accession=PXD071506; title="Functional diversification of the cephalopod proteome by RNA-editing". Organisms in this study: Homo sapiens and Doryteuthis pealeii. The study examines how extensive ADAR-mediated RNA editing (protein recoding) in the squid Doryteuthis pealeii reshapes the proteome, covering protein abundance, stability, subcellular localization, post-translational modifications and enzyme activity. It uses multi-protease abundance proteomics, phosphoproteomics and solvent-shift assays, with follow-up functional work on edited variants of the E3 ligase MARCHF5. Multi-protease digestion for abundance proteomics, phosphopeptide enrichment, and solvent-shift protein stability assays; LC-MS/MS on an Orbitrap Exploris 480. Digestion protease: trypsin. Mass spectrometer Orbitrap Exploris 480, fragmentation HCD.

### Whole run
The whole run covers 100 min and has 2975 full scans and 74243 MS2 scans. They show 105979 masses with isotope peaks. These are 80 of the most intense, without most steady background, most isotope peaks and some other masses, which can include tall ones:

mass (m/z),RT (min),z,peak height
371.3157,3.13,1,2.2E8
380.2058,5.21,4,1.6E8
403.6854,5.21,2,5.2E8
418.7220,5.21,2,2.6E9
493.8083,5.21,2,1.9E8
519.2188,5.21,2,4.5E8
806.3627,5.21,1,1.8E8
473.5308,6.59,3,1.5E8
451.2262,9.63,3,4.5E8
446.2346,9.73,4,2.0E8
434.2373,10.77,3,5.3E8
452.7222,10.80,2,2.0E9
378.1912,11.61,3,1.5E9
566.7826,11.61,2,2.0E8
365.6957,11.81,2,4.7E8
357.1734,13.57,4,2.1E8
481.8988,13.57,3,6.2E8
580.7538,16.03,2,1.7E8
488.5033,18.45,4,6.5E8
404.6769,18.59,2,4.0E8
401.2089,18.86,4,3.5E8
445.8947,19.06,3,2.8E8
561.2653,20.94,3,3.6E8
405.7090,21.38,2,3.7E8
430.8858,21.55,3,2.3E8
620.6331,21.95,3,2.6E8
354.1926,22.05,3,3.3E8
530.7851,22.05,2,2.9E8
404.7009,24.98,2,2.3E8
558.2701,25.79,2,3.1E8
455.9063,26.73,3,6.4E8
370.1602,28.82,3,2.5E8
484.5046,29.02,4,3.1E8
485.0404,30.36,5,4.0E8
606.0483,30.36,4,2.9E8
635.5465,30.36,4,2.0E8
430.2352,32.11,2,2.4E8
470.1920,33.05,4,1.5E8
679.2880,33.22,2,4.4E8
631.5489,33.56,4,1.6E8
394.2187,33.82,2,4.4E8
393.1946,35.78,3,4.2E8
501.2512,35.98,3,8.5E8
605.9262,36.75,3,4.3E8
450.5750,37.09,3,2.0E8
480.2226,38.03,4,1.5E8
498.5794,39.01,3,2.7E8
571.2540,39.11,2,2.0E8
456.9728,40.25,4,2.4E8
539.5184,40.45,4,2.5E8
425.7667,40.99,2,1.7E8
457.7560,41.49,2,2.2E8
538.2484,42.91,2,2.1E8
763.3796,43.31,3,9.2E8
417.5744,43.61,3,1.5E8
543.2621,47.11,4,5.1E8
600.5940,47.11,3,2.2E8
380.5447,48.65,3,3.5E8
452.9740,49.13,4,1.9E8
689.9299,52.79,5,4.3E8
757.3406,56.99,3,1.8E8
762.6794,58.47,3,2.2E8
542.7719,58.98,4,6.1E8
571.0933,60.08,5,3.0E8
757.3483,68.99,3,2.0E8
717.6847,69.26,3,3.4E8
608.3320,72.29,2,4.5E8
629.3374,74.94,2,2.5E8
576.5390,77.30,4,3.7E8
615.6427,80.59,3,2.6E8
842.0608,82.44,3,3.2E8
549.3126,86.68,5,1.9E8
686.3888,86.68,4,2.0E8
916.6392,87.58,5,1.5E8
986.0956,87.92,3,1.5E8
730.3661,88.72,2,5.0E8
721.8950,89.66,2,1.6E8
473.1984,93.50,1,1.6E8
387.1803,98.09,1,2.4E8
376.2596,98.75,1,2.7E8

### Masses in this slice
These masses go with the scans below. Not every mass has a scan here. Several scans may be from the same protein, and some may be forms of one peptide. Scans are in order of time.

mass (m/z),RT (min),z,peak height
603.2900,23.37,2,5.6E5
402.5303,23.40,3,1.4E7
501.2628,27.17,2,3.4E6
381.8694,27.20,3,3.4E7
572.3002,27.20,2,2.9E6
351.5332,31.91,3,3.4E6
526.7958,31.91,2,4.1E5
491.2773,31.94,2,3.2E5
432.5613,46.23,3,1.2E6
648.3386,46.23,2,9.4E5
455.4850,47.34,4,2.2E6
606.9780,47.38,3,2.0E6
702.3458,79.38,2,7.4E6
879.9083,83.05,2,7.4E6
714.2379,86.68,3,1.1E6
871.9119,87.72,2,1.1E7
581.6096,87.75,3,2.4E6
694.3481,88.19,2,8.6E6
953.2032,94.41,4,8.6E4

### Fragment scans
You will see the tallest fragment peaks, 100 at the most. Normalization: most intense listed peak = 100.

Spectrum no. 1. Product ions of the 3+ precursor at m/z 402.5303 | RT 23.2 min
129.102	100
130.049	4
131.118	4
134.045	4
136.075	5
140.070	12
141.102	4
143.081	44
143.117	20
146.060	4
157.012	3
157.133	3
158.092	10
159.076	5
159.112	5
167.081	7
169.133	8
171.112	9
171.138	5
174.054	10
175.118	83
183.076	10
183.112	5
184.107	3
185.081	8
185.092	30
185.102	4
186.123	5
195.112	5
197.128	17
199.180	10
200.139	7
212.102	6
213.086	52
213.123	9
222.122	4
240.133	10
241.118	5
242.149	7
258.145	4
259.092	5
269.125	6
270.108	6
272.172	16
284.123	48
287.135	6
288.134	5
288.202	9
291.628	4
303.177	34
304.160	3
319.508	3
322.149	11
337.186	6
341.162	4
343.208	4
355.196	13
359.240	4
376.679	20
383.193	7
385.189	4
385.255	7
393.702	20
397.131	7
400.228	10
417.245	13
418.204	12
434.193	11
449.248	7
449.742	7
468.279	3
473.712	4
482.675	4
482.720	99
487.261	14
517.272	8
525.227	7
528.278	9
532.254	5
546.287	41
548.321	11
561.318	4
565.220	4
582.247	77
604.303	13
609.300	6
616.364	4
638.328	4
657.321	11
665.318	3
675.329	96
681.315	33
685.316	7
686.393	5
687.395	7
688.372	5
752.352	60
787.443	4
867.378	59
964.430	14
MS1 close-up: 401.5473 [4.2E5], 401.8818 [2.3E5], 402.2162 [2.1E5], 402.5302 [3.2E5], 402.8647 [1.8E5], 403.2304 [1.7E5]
Call: AAVPDAVGKC(cys)R
P(correct): 90%
Source protein: Sodium/potassium-transporting ATPase subunit alpha (A4LAB2, Doryteuthis pealeii) (or a close relative)
Explained peaks:
b2 143.081
y1-NH3 158.092
y1 175.118
b3 242.149
int PDA 284.123
y4^2 291.628
y8^3 322.149
y5^2 341.162
y6^2 376.679
int AVPD 383.193
y2 397.131
y7^2 434.193
y8-H2O^2 473.712
y8^2 482.720
y3 525.227
y9^2 532.254
y4-NH3 565.220
y4 582.247
y5 681.315
y6 752.352
y7 867.378
y8 964.430

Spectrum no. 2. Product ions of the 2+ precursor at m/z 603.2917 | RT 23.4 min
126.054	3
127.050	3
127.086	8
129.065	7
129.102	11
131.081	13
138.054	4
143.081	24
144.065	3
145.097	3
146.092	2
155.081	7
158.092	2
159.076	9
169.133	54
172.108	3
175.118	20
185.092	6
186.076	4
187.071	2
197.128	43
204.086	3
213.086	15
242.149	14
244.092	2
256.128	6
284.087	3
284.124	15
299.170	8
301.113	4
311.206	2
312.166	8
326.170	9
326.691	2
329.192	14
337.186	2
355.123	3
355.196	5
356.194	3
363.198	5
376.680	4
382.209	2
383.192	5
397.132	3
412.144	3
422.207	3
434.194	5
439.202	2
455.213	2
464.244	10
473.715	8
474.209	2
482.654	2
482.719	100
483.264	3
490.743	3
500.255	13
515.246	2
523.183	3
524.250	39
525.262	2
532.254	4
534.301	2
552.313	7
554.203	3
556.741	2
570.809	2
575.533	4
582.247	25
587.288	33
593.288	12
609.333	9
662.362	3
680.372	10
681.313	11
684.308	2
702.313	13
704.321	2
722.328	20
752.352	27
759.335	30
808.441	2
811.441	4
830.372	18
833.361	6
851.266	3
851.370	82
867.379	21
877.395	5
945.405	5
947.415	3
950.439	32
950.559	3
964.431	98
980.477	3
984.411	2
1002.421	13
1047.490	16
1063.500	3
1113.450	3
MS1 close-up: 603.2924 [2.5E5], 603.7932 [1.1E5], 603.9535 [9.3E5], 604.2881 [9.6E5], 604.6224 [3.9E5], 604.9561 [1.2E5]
The same neutral mass as scan 1, in a different charge state and at about the same time. The peaks in common include that scan's y5, y6, y6^2, y7, y7^2, y8, y8^2 and y9^2.
Call: AAVPDAVGKC(cys)R
P(correct): 90%
Source protein: Sodium/potassium-transporting ATPase subunit alpha (A4LAB2, Doryteuthis pealeii) (or a close relative)
Explained peaks:
b2 143.081
y1-NH3 158.092
y1 175.118
b3 242.149
int PDA 284.124
y6^2 376.680
int AVPD 383.192
y2 397.132
y7^2 434.194
y8-H2O^2 473.715
y8-NH3^2 474.209
y8^2 482.719
b6 525.262
y9^2 532.254
y4 582.247
y5 681.313
y6 752.352
y7 867.379
y8 964.431
y9 1063.500

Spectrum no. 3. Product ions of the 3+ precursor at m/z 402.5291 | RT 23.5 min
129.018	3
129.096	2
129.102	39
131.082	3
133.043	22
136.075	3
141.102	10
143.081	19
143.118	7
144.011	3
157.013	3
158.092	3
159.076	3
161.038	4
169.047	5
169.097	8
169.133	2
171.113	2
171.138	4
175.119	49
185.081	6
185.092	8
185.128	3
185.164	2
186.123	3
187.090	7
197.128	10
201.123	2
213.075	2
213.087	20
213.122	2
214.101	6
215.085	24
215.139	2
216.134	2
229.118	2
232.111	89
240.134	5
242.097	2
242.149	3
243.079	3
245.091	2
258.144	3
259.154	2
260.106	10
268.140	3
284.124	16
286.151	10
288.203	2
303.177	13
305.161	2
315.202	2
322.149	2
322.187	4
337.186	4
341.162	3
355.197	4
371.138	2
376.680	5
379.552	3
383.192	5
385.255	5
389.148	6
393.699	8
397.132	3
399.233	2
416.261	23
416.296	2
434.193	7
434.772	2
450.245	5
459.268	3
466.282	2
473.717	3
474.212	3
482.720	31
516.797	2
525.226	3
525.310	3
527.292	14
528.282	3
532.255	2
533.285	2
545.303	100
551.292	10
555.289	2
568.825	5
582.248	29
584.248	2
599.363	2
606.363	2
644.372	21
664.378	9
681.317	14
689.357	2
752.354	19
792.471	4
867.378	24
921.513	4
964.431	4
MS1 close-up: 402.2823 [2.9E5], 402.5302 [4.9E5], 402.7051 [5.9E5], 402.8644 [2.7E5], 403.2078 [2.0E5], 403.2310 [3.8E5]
Same neutral mass as scan 2, in a different charge state and at about the same time. The peaks in common include scan 2's y5, y6, y6^2, y7, y7^2, y8, y8^2 and y9^2.
Call: AAVPDAVGKC(cys)R
P(correct): 90%
Source protein: Sodium/potassium-transporting ATPase subunit alpha (A4LAB2, Doryteuthis pealeii) (or a close relative)
Explained peaks:
b2 143.081
y1-NH3 158.092
y1 175.119
b3 242.149
int PDA 284.124
y8^3 322.149
y5^2 341.162
y6^2 376.680
int AVPD 383.192
y2 397.132
y7^2 434.193
y8-H2O^2 473.717
y8^2 482.720
y3 525.226
y9^2 532.255
y4 582.248
y5 681.317
y6 752.354
y7 867.378
y8 964.431

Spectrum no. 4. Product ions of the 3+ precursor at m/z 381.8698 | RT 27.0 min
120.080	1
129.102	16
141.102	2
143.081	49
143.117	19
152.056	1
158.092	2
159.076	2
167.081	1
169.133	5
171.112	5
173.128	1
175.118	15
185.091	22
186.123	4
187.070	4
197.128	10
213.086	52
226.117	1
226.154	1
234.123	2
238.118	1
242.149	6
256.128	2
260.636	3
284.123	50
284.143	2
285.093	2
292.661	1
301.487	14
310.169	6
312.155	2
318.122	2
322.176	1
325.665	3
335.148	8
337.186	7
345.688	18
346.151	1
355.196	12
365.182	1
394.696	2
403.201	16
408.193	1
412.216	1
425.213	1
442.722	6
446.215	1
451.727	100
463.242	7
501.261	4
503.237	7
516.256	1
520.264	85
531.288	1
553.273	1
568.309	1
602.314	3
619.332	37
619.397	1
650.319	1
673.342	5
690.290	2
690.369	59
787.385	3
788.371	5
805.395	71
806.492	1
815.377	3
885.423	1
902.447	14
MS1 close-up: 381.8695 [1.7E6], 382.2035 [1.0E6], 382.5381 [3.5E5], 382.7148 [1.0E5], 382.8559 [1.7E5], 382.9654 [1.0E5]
Compared with scan 3, the neutral mass is about 61.98 Da lighter. The peaks in common include that scan's b2, b3 and y1. Shifted by that mass, divided by the ion's charge: scan 3's y2 to 335.148, y3 to 463.242, y4 to 520.264, y5 to 619.332, y5^2 to 310.169.
Call: AAVPDAVGKC(cam)R
P(correct): 99%
Source protein: Sodium/potassium-transporting ATPase subunit alpha (A4LAB2, Doryteuthis pealeii) (or a close relative)
Explained peaks:
b2 143.081
int AV-CO 143.117
y1-NH3 158.092
int DA-CO 159.076
int VP-CO 169.133
int AV 171.112
y1 175.118
int PD-CO 185.091
int GK 186.123
int DA 187.070
int VP 197.128
int PD 213.086
b3 242.149
y4^2 260.636
int PDA 284.123
y8^3 301.487
y5^2 310.169
int VPD 312.155
y2-NH3 318.122
y2 335.148
y6^2 345.688
int GKC(cam) 346.151
y7^2 403.201
y8-H2O^2 442.722
y3-NH3 446.215
y8^2 451.727
y3 463.242
y9^2 501.261
y4-NH3 503.237
y4 520.264
int PDAVGK 568.309
y5 619.332
y6-NH3 673.342
y6 690.369
y7-H2O 787.385
y7-NH3 788.371
y7 805.395
y8-NH3 885.423
y8 902.447

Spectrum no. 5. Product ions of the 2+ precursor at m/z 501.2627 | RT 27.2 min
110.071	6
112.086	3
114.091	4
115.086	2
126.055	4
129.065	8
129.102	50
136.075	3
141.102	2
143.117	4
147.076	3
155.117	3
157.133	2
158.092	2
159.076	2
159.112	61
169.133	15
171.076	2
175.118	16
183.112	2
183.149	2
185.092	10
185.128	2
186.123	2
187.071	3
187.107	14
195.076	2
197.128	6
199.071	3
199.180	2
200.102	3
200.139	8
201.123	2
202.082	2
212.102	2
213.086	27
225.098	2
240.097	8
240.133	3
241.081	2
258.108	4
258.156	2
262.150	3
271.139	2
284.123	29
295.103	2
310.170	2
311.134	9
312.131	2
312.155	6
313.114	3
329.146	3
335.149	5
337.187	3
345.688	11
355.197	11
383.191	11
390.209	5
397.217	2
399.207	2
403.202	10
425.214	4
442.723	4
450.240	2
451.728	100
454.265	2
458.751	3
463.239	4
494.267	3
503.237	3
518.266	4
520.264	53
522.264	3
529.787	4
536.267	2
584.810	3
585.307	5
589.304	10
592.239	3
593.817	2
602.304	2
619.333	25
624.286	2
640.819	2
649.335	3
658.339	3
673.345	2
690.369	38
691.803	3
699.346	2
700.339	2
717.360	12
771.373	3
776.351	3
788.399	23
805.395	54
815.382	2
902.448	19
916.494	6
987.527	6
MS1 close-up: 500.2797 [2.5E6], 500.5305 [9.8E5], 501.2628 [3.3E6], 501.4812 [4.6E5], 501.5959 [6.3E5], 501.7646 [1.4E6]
Compared with scan 4, the neutral mass is about 142.08 Da lighter. Shared peaks include scan 4's y5, y5^2, y6, y6^2, y7, y7^2, y8 and y8^2.
Call: VPDAVGKC(cam)R
P(correct): 99%
Source protein: Sodium/potassium-transporting ATPase subunit alpha (A4LAB2, Doryteuthis pealeii) (or a close relative)
Explained peaks:
immonium R-NH3 112.086
y1-NH3 158.092
int DA-CO 159.076
a2 169.133
y1 175.118
int PD-CO 185.092
int GK 186.123
int DA 187.071
b2 197.128
int PD 213.086
int PDA 284.123
y5^2 310.170
b3 312.155
y2 335.149
y6^2 345.688
a4 355.197
b4 383.191
y7^2 403.202
y8-H2O^2 442.723
y8^2 451.728
y3 463.239
y4-NH3 503.237
y4 520.264
y5-NH3 602.304
y5 619.333
y6-NH3 673.345
y6 690.369
y7 805.395
y8 902.448

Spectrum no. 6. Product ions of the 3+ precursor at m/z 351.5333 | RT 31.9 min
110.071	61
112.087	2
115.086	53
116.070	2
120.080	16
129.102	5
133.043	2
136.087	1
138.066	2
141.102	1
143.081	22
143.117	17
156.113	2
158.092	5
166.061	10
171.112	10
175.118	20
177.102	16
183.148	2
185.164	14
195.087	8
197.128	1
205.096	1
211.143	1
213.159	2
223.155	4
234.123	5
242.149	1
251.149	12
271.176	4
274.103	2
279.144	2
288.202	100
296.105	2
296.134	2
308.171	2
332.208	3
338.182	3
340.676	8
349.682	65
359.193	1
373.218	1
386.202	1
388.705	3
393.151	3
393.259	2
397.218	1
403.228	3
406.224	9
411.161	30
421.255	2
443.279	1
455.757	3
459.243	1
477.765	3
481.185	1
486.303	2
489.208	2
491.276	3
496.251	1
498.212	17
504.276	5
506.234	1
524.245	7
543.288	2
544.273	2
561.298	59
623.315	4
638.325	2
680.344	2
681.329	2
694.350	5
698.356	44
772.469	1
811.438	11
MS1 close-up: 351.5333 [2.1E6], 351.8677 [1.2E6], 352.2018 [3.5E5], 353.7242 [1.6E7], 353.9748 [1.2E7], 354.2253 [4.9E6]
Call: AAVIHGTDLR
P(correct): 99%
Source protein: Sodium/potassium-transporting ATPase subunit alpha (A4LAB2, Doryteuthis pealeii)
Explained peaks:
immonium H 110.071
immonium R-NH3 112.087
a2 115.086
b2 143.081
int AV-CO 143.117
y1-NH3 158.092
int AV 171.112
y1 175.118
int VI-CO 185.164
int HG 195.087
int VI 213.159
int IH-CO 223.155
b3 242.149
int IH 251.149
y2-NH3 271.176
int GTD 274.103
y2 288.202
int HGT 296.134
int IHG 308.171
y6-H2O^2 340.676
y6^2 349.682
y3-NH3 386.202
y7-H2O^2 397.218
y3 403.228
y7^2 406.224
int HGTD 411.161
int AVIH 421.255
y8^2 455.757
y9^2 491.276
y4 504.276
y5-H2O 543.288
y5-NH3 544.273
y5 561.298
y6-H2O 680.344
y6-NH3 681.329
y6 698.356
y7 811.438

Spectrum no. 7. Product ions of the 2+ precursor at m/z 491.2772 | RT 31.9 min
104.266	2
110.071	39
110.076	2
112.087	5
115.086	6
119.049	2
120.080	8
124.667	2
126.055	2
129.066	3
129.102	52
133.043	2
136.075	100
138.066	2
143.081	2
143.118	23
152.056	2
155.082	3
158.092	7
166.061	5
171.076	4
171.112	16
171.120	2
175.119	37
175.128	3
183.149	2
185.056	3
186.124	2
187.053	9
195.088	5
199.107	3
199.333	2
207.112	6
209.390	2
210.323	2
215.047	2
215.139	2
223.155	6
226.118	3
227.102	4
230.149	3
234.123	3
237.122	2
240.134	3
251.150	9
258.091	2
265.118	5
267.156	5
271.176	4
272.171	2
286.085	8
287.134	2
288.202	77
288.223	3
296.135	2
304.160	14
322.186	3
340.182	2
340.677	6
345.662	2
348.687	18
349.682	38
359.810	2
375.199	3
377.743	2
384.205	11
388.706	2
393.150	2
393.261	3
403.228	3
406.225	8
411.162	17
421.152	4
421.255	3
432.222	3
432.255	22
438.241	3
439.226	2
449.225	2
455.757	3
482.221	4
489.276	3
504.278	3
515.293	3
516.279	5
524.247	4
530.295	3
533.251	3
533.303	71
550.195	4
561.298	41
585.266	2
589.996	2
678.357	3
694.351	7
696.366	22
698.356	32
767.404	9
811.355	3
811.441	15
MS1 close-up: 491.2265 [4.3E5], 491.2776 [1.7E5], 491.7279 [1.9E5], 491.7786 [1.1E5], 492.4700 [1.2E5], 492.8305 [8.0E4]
Relative to scan 6, the neutral mass is about 71.04 Da lighter. Recurring here: scan 6's y3, y4, y5, y6, y6^2, y7, y7^2 and y8^2. Moved by the same mass: scan 6's b3 to 171.112 (b2 here).
Call: AVIHGTDLR
P(correct): 99%
Source protein: Sodium/potassium-transporting ATPase subunit alpha (A4LAB2, Doryteuthis pealeii)
Explained peaks:
immonium H 110.071
immonium R-NH3 112.087
a2 143.118
y1-NH3 158.092
b2 171.112
y1 175.119
y2-NH3 271.176
y2 288.202
int HGT 296.135
y6-H2O^2 340.677
y6^2 349.682
a4 393.261
y3 403.228
y7^2 406.225
int HGTD 411.162
b4 421.255
y8^2 455.757
y4 504.278
y5 561.298
b7 694.351
y6 698.356
y7 811.441

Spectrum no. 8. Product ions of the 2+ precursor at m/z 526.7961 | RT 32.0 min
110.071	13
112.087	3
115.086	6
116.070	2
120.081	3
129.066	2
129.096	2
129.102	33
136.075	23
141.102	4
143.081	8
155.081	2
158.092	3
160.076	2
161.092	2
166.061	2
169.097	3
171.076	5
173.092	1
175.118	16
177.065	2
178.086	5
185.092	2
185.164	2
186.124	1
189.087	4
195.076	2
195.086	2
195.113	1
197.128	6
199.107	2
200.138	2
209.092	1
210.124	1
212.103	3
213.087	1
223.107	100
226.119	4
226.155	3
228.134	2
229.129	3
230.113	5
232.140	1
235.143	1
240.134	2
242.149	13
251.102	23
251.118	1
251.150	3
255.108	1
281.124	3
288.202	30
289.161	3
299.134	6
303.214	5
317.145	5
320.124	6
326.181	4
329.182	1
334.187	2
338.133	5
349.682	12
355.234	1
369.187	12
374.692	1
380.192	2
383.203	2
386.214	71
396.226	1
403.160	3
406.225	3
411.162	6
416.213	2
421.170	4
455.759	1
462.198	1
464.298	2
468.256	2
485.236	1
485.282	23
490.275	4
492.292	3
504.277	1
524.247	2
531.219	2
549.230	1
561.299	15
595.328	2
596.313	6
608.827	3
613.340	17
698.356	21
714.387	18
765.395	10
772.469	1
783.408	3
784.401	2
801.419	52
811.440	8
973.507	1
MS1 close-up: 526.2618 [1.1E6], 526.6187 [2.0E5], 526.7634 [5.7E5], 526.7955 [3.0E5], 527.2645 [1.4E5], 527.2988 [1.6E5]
Same neutral mass as scan 6, in a different charge state and at about the same time. Recurring here: scan 6's y2, y4, y5, y6, y6^2, y7, y7^2 and y8^2.
Call: AAVIHGTDLR
P(correct): 99%
Source protein: Sodium/potassium-transporting ATPase subunit alpha (A4LAB2, Doryteuthis pealeii)
Explained peaks:
immonium H 110.071
immonium R-NH3 112.087
a2 115.086
b2 143.081
y1-NH3 158.092
y1 175.118
b3 242.149
y2 288.202
y6^2 349.682
b4 355.234
y7^2 406.225
int HGTD 411.162
y8^2 455.759
a5 464.298
b5 492.292
y4 504.277
y5 561.299
y6 698.356
b8 765.395
y7 811.440

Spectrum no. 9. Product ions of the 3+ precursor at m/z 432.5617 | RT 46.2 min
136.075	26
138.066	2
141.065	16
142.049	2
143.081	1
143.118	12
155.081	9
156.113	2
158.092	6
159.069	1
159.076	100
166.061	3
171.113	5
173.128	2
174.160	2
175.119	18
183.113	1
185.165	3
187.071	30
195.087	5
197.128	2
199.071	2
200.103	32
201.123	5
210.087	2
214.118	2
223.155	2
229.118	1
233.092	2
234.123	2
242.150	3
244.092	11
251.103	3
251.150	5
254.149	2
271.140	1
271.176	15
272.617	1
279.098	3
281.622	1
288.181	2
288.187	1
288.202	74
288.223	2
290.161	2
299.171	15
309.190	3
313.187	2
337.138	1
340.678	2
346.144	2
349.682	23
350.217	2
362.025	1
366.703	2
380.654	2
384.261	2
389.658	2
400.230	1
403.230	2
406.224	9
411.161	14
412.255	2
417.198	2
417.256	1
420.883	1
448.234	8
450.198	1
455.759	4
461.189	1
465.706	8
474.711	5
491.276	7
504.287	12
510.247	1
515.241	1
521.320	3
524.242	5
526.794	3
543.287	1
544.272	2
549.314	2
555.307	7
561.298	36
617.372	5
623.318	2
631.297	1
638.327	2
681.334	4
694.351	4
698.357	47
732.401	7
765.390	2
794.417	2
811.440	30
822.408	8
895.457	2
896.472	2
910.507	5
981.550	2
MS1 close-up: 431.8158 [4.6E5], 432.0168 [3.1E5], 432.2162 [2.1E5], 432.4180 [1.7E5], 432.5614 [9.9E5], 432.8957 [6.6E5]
Relative to scan 6, the neutral mass is about 243.09 Da heavier. The peaks in common include that scan's y3, y5, y6, y6^2, y7, y7^2, y8^2 and y9^2.
Call: DAGAAVIHGTDLR
P(correct): 99%
Source protein: Sodium/potassium-transporting ATPase subunit alpha (A4LAB2, Doryteuthis pealeii)
Explained peaks:
int AA 143.081
int AV-CO 143.118
y1-NH3 158.092
a2 159.076
int AV 171.113
y1 175.119
b2 187.071
int HG 195.087
int AGA 200.103
int DL-CO 201.123
int IH-CO 223.155
int DL 229.118
int AAV 242.150
b3 244.092
int IH 251.150
int AGAA 271.140
y2-NH3 271.176
y2 288.202
int GAAV 299.171
y6-H2O^2 340.678
y6^2 349.682
int VIH 350.217
y3 403.230
y7^2 406.224
int HGTD 411.161
y8^2 455.759
y9^2 491.276
y10^2 526.794
y5-H2O 543.287
y5-NH3 544.272
y11^2 555.307
y5 561.298
y6-NH3 681.334
y6 698.357
y7-NH3 794.417
y7 811.440
y8 910.507
y9 981.550

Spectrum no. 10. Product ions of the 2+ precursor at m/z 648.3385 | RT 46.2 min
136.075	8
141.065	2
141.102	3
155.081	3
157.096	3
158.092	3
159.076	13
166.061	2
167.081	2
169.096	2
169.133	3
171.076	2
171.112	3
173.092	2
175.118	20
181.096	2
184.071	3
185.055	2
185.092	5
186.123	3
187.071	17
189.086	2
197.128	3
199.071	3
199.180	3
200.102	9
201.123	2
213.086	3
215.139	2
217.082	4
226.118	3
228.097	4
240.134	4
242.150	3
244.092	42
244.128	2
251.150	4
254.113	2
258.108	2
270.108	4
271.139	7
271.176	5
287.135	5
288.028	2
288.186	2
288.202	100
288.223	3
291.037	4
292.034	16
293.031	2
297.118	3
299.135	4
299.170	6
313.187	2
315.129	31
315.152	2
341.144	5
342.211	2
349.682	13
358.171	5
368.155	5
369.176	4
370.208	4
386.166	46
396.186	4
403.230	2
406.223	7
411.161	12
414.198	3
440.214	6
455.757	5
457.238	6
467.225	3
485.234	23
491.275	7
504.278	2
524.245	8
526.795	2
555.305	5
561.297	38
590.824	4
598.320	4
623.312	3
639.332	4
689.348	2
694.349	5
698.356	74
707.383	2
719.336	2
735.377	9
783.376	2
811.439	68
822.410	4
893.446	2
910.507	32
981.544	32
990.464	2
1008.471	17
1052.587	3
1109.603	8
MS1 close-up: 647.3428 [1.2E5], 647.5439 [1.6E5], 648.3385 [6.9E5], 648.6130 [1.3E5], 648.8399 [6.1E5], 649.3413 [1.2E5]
Same neutral mass as scan 9, in a different charge state and at about the same time. The peaks in common include that scan's y7, y7^2, y8, y8^2, y9, y9^2, y10^2 and y11^2.
Call: DAGAAVIHGTDLR
P(correct): 99%
Source protein: Sodium/potassium-transporting ATPase subunit alpha (A4LAB2, Doryteuthis pealeii)
Explained peaks:
y1-NH3 158.092
a2 159.076
int AV 171.112
y1 175.118
b2 187.071
int TD-CO 189.086
int TD-H2O 199.071
int AGA 200.102
int TD 217.082
int AAV 242.150
b3 244.092
int IH 251.150
int AGAA 271.139
y2-NH3 271.176
a4 287.135
y2 288.202
b4-H2O 297.118
int GAAV 299.170
b4 315.129
y6^2 349.682
a5 358.171
b5-H2O 368.155
b5 386.166
y3 403.230
y7^2 406.223
int HGTD 411.161
y8^2 455.757
a6 457.238
b6-H2O 467.225
b6 485.234
y9^2 491.275
y4 504.278
y10^2 526.795
y11^2 555.305
y5 561.297
y12^2 590.824
b7 598.320
precursor-H2O^2 639.332
y6 698.356
a8 707.383
b8 735.377
y7 811.439
b10 893.446
y8 910.507
y9 981.544
b11-H2O 990.464
b11 1008.471
y10 1052.587
y11 1109.603

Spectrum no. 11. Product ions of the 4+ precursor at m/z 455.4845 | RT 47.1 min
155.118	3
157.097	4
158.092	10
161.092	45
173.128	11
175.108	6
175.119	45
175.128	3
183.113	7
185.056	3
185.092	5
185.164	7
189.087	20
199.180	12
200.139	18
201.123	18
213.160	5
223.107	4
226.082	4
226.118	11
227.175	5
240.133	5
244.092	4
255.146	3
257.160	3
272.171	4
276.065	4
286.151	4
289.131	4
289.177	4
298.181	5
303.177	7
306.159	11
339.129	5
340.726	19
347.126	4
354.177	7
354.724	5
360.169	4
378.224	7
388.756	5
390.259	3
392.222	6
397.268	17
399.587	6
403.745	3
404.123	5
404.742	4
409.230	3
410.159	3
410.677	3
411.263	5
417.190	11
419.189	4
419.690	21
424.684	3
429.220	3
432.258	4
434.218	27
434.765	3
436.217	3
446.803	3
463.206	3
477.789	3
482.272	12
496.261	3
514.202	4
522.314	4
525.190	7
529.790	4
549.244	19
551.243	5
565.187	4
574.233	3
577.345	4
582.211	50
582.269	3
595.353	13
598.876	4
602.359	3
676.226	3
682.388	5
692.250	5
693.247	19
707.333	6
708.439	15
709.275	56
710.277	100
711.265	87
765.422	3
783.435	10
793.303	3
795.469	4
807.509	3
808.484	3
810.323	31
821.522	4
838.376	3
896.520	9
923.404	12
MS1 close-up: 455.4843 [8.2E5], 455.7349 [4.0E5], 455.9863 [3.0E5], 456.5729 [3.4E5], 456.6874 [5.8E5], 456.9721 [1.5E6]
Call: TSPQQKLIIVEGC(cys)QR
P(correct): 90%
Source protein: Sodium/potassium-transporting ATPase subunit alpha (A4LAB2, Doryteuthis pealeii) (or a close relative)
Explained peaks:
y1-NH3 158.092
a2 161.092
y1 175.119
b2 189.087
y2-NH3 286.151
y2 303.177
y5-H2O^2 347.126
int PQQ 354.177
b7^2 392.222
int PQQK 482.272
y3 525.190
y4-NH3 565.187
y4 582.211
int PQQKL 595.353
y5-H2O 693.247
int PQQKLI 708.439
b7-H2O 765.422
b7 783.435
y6-NH3 793.303
y6 810.323
b8 896.520
y7 923.404

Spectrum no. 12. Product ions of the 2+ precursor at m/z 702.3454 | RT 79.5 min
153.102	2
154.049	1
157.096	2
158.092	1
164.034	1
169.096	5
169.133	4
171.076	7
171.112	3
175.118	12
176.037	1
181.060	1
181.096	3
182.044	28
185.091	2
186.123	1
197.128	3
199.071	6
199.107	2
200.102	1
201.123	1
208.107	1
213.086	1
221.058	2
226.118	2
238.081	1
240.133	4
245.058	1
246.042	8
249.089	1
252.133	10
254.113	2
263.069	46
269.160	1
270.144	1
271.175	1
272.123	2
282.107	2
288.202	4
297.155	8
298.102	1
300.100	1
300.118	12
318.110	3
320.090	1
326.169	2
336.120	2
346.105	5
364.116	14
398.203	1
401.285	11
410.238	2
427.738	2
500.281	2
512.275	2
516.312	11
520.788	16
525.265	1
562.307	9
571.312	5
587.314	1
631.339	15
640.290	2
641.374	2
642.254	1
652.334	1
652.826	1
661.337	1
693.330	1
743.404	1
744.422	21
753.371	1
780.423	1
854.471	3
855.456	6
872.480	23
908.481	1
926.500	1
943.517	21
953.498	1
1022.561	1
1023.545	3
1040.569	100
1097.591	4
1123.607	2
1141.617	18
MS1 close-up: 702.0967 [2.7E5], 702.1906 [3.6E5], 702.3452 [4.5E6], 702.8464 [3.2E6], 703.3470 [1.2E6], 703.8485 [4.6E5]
Call: DM(ox)TPAQIDDILR
P(correct): 99%
Source protein: Sodium/potassium-transporting ATPase subunit alpha (A4LAB2, Doryteuthis pealeii)
Explained peaks:
y1-NH3 158.092
int PA 169.096
int TP-CO 171.112
y1 175.118
int TP-H2O 181.096
b2-CH4SO 199.071
int TP 199.107
int AQ 200.102
b2-H2O 245.058
int M(ox)T 249.089
int TPA-H2O 252.133
b2 263.069
int TPA 270.144
y2-NH3 271.175
y2 288.202
int PAQ 297.155
b3-CH4SO 300.118
a3 336.120
b3-H2O 346.105
b3 364.116
int TPAQ 398.203
y3 401.285
int PAQI 410.238
y7-H2O^2 427.738
y9-NH3^2 512.275
y4 516.312
y9^2 520.788
int PAQID 525.265
y10-H2O^2 562.307
y10^2 571.312
y5 631.339
int PAQIDD 640.290
b6-H2O 642.254
y6 744.422
y7-H2O 854.471
y7-NH3 855.456
y7 872.480
y8 943.517
y9-H2O 1022.561
y9-NH3 1023.545
y9 1040.569
y10-H2O 1123.607
y10 1141.617

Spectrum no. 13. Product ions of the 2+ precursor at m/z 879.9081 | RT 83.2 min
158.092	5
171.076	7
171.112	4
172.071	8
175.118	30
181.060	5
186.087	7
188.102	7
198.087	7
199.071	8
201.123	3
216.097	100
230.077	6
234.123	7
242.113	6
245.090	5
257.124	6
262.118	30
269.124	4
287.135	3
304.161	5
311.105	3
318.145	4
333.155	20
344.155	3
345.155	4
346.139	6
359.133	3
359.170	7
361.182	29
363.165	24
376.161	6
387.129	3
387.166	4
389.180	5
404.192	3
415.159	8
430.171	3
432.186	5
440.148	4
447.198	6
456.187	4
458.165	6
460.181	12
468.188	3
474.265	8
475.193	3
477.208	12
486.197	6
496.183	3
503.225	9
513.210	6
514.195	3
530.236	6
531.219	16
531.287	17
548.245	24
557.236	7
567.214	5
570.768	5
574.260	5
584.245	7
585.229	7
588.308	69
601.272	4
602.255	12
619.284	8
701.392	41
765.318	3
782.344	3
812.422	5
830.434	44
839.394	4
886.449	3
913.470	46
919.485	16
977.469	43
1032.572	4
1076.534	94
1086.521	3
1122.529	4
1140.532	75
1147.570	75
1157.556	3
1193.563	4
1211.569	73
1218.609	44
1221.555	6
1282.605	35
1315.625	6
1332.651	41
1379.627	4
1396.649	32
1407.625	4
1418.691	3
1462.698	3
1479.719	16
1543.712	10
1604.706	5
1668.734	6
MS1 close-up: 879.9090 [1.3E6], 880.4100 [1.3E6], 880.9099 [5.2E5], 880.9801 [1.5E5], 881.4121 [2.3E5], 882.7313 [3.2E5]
Call: TNFNAAYM(ox)ELGGLGER
P(correct): 99%
Source protein: Sodium/potassium-transporting ATPase subunit alpha (A4LAB2, Doryteuthis pealeii)
Explained peaks:
y1-NH3 158.092
int LG 171.112
y1 175.118
int NA 186.087
a2 188.102
b2-H2O 198.087
b2-NH3 199.071
b2 216.097
int NF-CO 234.123
int NAA 257.124
int NF 262.118
y2-NH3 287.135
y2 304.161
int YM(ox) 311.105
int FNA 333.155
y3-NH3 344.155
b3-H2O 345.155
b3-NH3 346.139
y3 361.182
b3 363.165
int NFN 376.161
int FNAA 404.192
int YM(ox)E 440.148
int NFNA 447.198
b4-NH3 460.181
y4 474.265
b4 477.208
b5-H2O 530.236
b5-NH3 531.219
y5 531.287
b5 548.245
y10^2 570.768
y6 588.308
b6-H2O 601.272
b6-NH3 602.255
b6 619.284
y7 701.392
b7-NH3 765.318
b7 782.344
y8-H2O 812.422
y8 830.434
y9-CH4SO 913.470
y9 977.469
y10-CH4SO 1076.534
y10-H2O 1122.529
y10 1140.532
y11-CH4SO 1147.570
y11-H2O 1193.563
y11 1211.569
y12-CH4SO 1218.609
b12-CH4SO 1221.555
y12 1282.605
y13-CH4SO 1332.651
y13-NH3 1379.627
y13 1396.649
y14-CH4SO 1479.719
y14 1543.712

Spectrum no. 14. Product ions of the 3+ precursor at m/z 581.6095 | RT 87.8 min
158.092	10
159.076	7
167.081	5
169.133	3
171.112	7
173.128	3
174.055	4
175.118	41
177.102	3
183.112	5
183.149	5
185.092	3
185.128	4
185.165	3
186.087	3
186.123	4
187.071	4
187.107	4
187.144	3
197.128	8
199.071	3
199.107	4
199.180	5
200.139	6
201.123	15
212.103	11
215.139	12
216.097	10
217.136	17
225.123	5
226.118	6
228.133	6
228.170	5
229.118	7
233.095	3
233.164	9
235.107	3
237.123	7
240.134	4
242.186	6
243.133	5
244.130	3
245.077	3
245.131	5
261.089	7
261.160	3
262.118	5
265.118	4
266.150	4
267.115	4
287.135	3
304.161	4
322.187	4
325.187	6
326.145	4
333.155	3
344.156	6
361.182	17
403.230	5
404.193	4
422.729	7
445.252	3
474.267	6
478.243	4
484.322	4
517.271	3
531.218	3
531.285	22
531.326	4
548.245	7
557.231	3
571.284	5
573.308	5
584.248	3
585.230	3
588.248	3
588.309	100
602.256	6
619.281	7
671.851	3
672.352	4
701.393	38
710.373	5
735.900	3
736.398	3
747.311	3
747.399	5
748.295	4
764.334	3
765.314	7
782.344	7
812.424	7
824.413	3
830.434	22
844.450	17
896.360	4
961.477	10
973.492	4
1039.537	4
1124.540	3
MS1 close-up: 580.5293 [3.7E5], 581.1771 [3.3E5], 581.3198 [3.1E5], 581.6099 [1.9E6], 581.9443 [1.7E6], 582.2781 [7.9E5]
Relative to scan 13, this peptide measures about 15.99 Da lighter. The peaks in common include that scan's y1, y2, y3, y4, y5, y6, y7 and y8. Shifted by that mass: scan 13's y9 to 961.477, y10 to 1124.540.
Call: TNFNAAYMELGGLGER
P(correct): 99%
Source protein: Sodium/potassium-transporting ATPase subunit alpha (A4LAB2, Doryteuthis pealeii)
Explained peaks:
y1-NH3 158.092
int GE-CO 159.076
int LG 171.112
y1 175.118
int NA 186.087
int GE 187.071
b2-NH3 199.071
int EL-CO 215.139
b2 216.097
int EL-H2O 225.123
int LGG 228.133
int ME-CO 233.095
int AY 235.107
int EL 243.133
int ME 261.089
int NF 262.118
y5^2 266.150
y2-NH3 287.135
y2 304.161
int FNA 333.155
y3-NH3 344.156
y3 361.182
int FNAA 404.193
y4 474.267
b5-NH3 531.218
y5 531.285
b5 548.245
y6-NH3 571.284
y6 588.309
b6-NH3 602.256
b6 619.281
y7 701.393
b7-H2O 764.334
b7-NH3 765.314
b7 782.344
y8-H2O 812.424
y8 830.434
b8-NH3 896.360
y9 961.477
y10 1124.540

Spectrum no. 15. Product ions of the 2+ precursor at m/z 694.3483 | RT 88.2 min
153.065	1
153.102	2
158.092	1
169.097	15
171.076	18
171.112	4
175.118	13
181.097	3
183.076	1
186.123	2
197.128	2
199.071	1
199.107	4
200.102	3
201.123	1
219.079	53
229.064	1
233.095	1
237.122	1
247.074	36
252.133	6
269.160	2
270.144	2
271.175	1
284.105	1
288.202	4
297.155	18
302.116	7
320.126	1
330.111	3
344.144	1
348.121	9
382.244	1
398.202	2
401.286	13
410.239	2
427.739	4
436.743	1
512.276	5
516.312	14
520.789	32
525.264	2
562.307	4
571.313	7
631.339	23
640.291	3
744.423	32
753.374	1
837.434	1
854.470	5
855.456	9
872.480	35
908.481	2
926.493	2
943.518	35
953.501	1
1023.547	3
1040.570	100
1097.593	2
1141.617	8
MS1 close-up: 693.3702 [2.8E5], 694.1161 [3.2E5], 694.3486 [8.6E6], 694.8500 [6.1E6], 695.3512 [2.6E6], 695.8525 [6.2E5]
Against scan 12, the neutral mass is about 15.99 Da lighter. The peaks in common include that scan's y5, y6, y7, y8, y9, y9^2, y10 and y10^2. Moved by the same mass: that scan's b2 to 247.074, b3 to 348.121.
Call: DMTPAQIDDILR
P(correct): 99%
Source protein: Sodium/potassium-transporting ATPase subunit alpha (A4LAB2, Doryteuthis pealeii)
Explained peaks:
y1-NH3 158.092
int PA 169.097
int TP-CO 171.112
y1 175.118
int TP-H2O 181.097
int TP 199.107
int AQ 200.102
a2 219.079
b2-H2O 229.064
int MT 233.095
b2 247.074
int TPA-H2O 252.133
int TPA 270.144
y2-NH3 271.175
y2 288.202
int PAQ 297.155
a3 320.126
b3-H2O 330.111
int IDD 344.144
b3 348.121
int TPAQ 398.202
y3 401.286
int PAQI 410.239
y7-H2O^2 427.739
y7^2 436.743
y9-NH3^2 512.276
y4 516.312
y9^2 520.789
int PAQID 525.264
y10-H2O^2 562.307
y10^2 571.313
y5 631.339
int PAQIDD 640.291
y6 744.423
y7-H2O 854.470
y7-NH3 855.456
y7 872.480
y8-NH3 926.493
y8 943.518
y9-NH3 1023.547
y9 1040.570
y10 1141.617

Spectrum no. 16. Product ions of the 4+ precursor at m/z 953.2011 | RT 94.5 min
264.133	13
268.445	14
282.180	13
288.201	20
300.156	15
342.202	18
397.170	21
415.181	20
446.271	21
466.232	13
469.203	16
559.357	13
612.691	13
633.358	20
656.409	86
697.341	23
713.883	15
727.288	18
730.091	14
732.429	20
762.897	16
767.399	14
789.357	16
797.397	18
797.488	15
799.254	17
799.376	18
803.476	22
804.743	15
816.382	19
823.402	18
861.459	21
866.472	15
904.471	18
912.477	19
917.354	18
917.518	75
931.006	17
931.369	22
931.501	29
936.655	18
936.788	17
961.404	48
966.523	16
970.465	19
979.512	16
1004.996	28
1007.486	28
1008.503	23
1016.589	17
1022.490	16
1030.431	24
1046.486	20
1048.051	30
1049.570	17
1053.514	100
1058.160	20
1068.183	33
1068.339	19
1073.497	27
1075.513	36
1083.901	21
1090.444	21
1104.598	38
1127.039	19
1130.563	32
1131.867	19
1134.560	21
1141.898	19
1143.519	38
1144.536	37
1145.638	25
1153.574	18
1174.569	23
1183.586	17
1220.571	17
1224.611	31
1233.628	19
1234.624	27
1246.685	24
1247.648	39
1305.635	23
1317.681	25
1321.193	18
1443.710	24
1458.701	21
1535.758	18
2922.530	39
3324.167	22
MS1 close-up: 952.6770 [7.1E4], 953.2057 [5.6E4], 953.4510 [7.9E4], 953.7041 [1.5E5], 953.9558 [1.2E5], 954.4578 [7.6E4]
Call: VLGFC(cys)DYILPTESFPPGFQFDGDEVNFPLTGLR
P(correct): 35%
Source protein: Sodium/potassium-transporting ATPase subunit alpha (A4LAB2, Doryteuthis pealeii), if the peptide is right
Explained peaks:
y2 288.201
int PTES 415.181
y4 446.271
y5 559.357
y6 656.409
y7 803.476
b7 917.354
y8 917.518
y18^2 1004.996
y9 1016.589
b8 1030.431
y19^2 1053.514
y20^2 1127.039
b9 1143.519
y10 1145.638
y12 1317.681

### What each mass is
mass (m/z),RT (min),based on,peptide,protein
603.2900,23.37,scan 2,AAVPDAVGKC(cys)R,Sodium/potassium-transporting ATPase subunit alpha (A4LAB2) (or a close relative)
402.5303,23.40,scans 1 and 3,AAVPDAVGKC(cys)R,Sodium/potassium-transporting ATPase subunit alpha (A4LAB2) (or a close relative)
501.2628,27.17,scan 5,VPDAVGKC(cam)R,Sodium/potassium-transporting ATPase subunit alpha (A4LAB2) (or a close relative)
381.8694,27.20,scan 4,AAVPDAVGKC(cam)R,Sodium/potassium-transporting ATPase subunit alpha (A4LAB2) (or a close relative)
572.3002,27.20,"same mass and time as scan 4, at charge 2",AAVPDAVGKC(cam)R,Sodium/potassium-transporting ATPase subunit alpha (A4LAB2) (or a close relative)
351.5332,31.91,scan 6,AAVIHGTDLR,Sodium/potassium-transporting ATPase subunit alpha (A4LAB2)
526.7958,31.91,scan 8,AAVIHGTDLR,Sodium/potassium-transporting ATPase subunit alpha (A4LAB2)
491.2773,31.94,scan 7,AVIHGTDLR,Sodium/potassium-transporting ATPase subunit alpha (A4LAB2)
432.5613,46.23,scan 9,DAGAAVIHGTDLR,Sodium/potassium-transporting ATPase subunit alpha (A4LAB2)
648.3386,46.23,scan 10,DAGAAVIHGTDLR,Sodium/potassium-transporting ATPase subunit alpha (A4LAB2)
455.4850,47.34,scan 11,TSPQQKLIIVEGC(cys)QR,Sodium/potassium-transporting ATPase subunit alpha (A4LAB2) (or a close relative)
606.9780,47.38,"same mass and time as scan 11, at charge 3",TSPQQKLIIVEGC(cys)QR,Sodium/potassium-transporting ATPase subunit alpha (A4LAB2) (or a close relative)
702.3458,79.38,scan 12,DM(ox)TPAQIDDILR,Sodium/potassium-transporting ATPase subunit alpha (A4LAB2)
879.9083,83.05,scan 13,TNFNAAYM(ox)ELGGLGER,Sodium/potassium-transporting ATPase subunit alpha (A4LAB2)
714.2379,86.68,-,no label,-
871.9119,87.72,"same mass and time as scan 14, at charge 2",TNFNAAYMELGGLGER,Sodium/potassium-transporting ATPase subunit alpha (A4LAB2)
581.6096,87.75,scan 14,TNFNAAYMELGGLGER,Sodium/potassium-transporting ATPase subunit alpha (A4LAB2)
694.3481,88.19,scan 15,DMTPAQIDDILR,Sodium/potassium-transporting ATPase subunit alpha (A4LAB2)
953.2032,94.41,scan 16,VLGFC(cys)DYILPTESFPPGFQFDGDEVNFPLTGLR (only a guess),"Sodium/potassium-transporting ATPase subunit alpha (A4LAB2), if the peptide is right"

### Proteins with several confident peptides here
- Scans 1, 2, 3, 4, 5, 6, 7, 8, 9, 10, 11, 12, 13, 14 and 15: 8 peptides of Sodium/potassium-transporting ATPase subunit alpha (A4LAB2, Doryteuthis pealeii). These scans cover residues 541-556, 602-612, 664-688 and 698-712 of its 1028 residues. 3 of the peptides could also come from a close relative. Scan 16 may belong here too.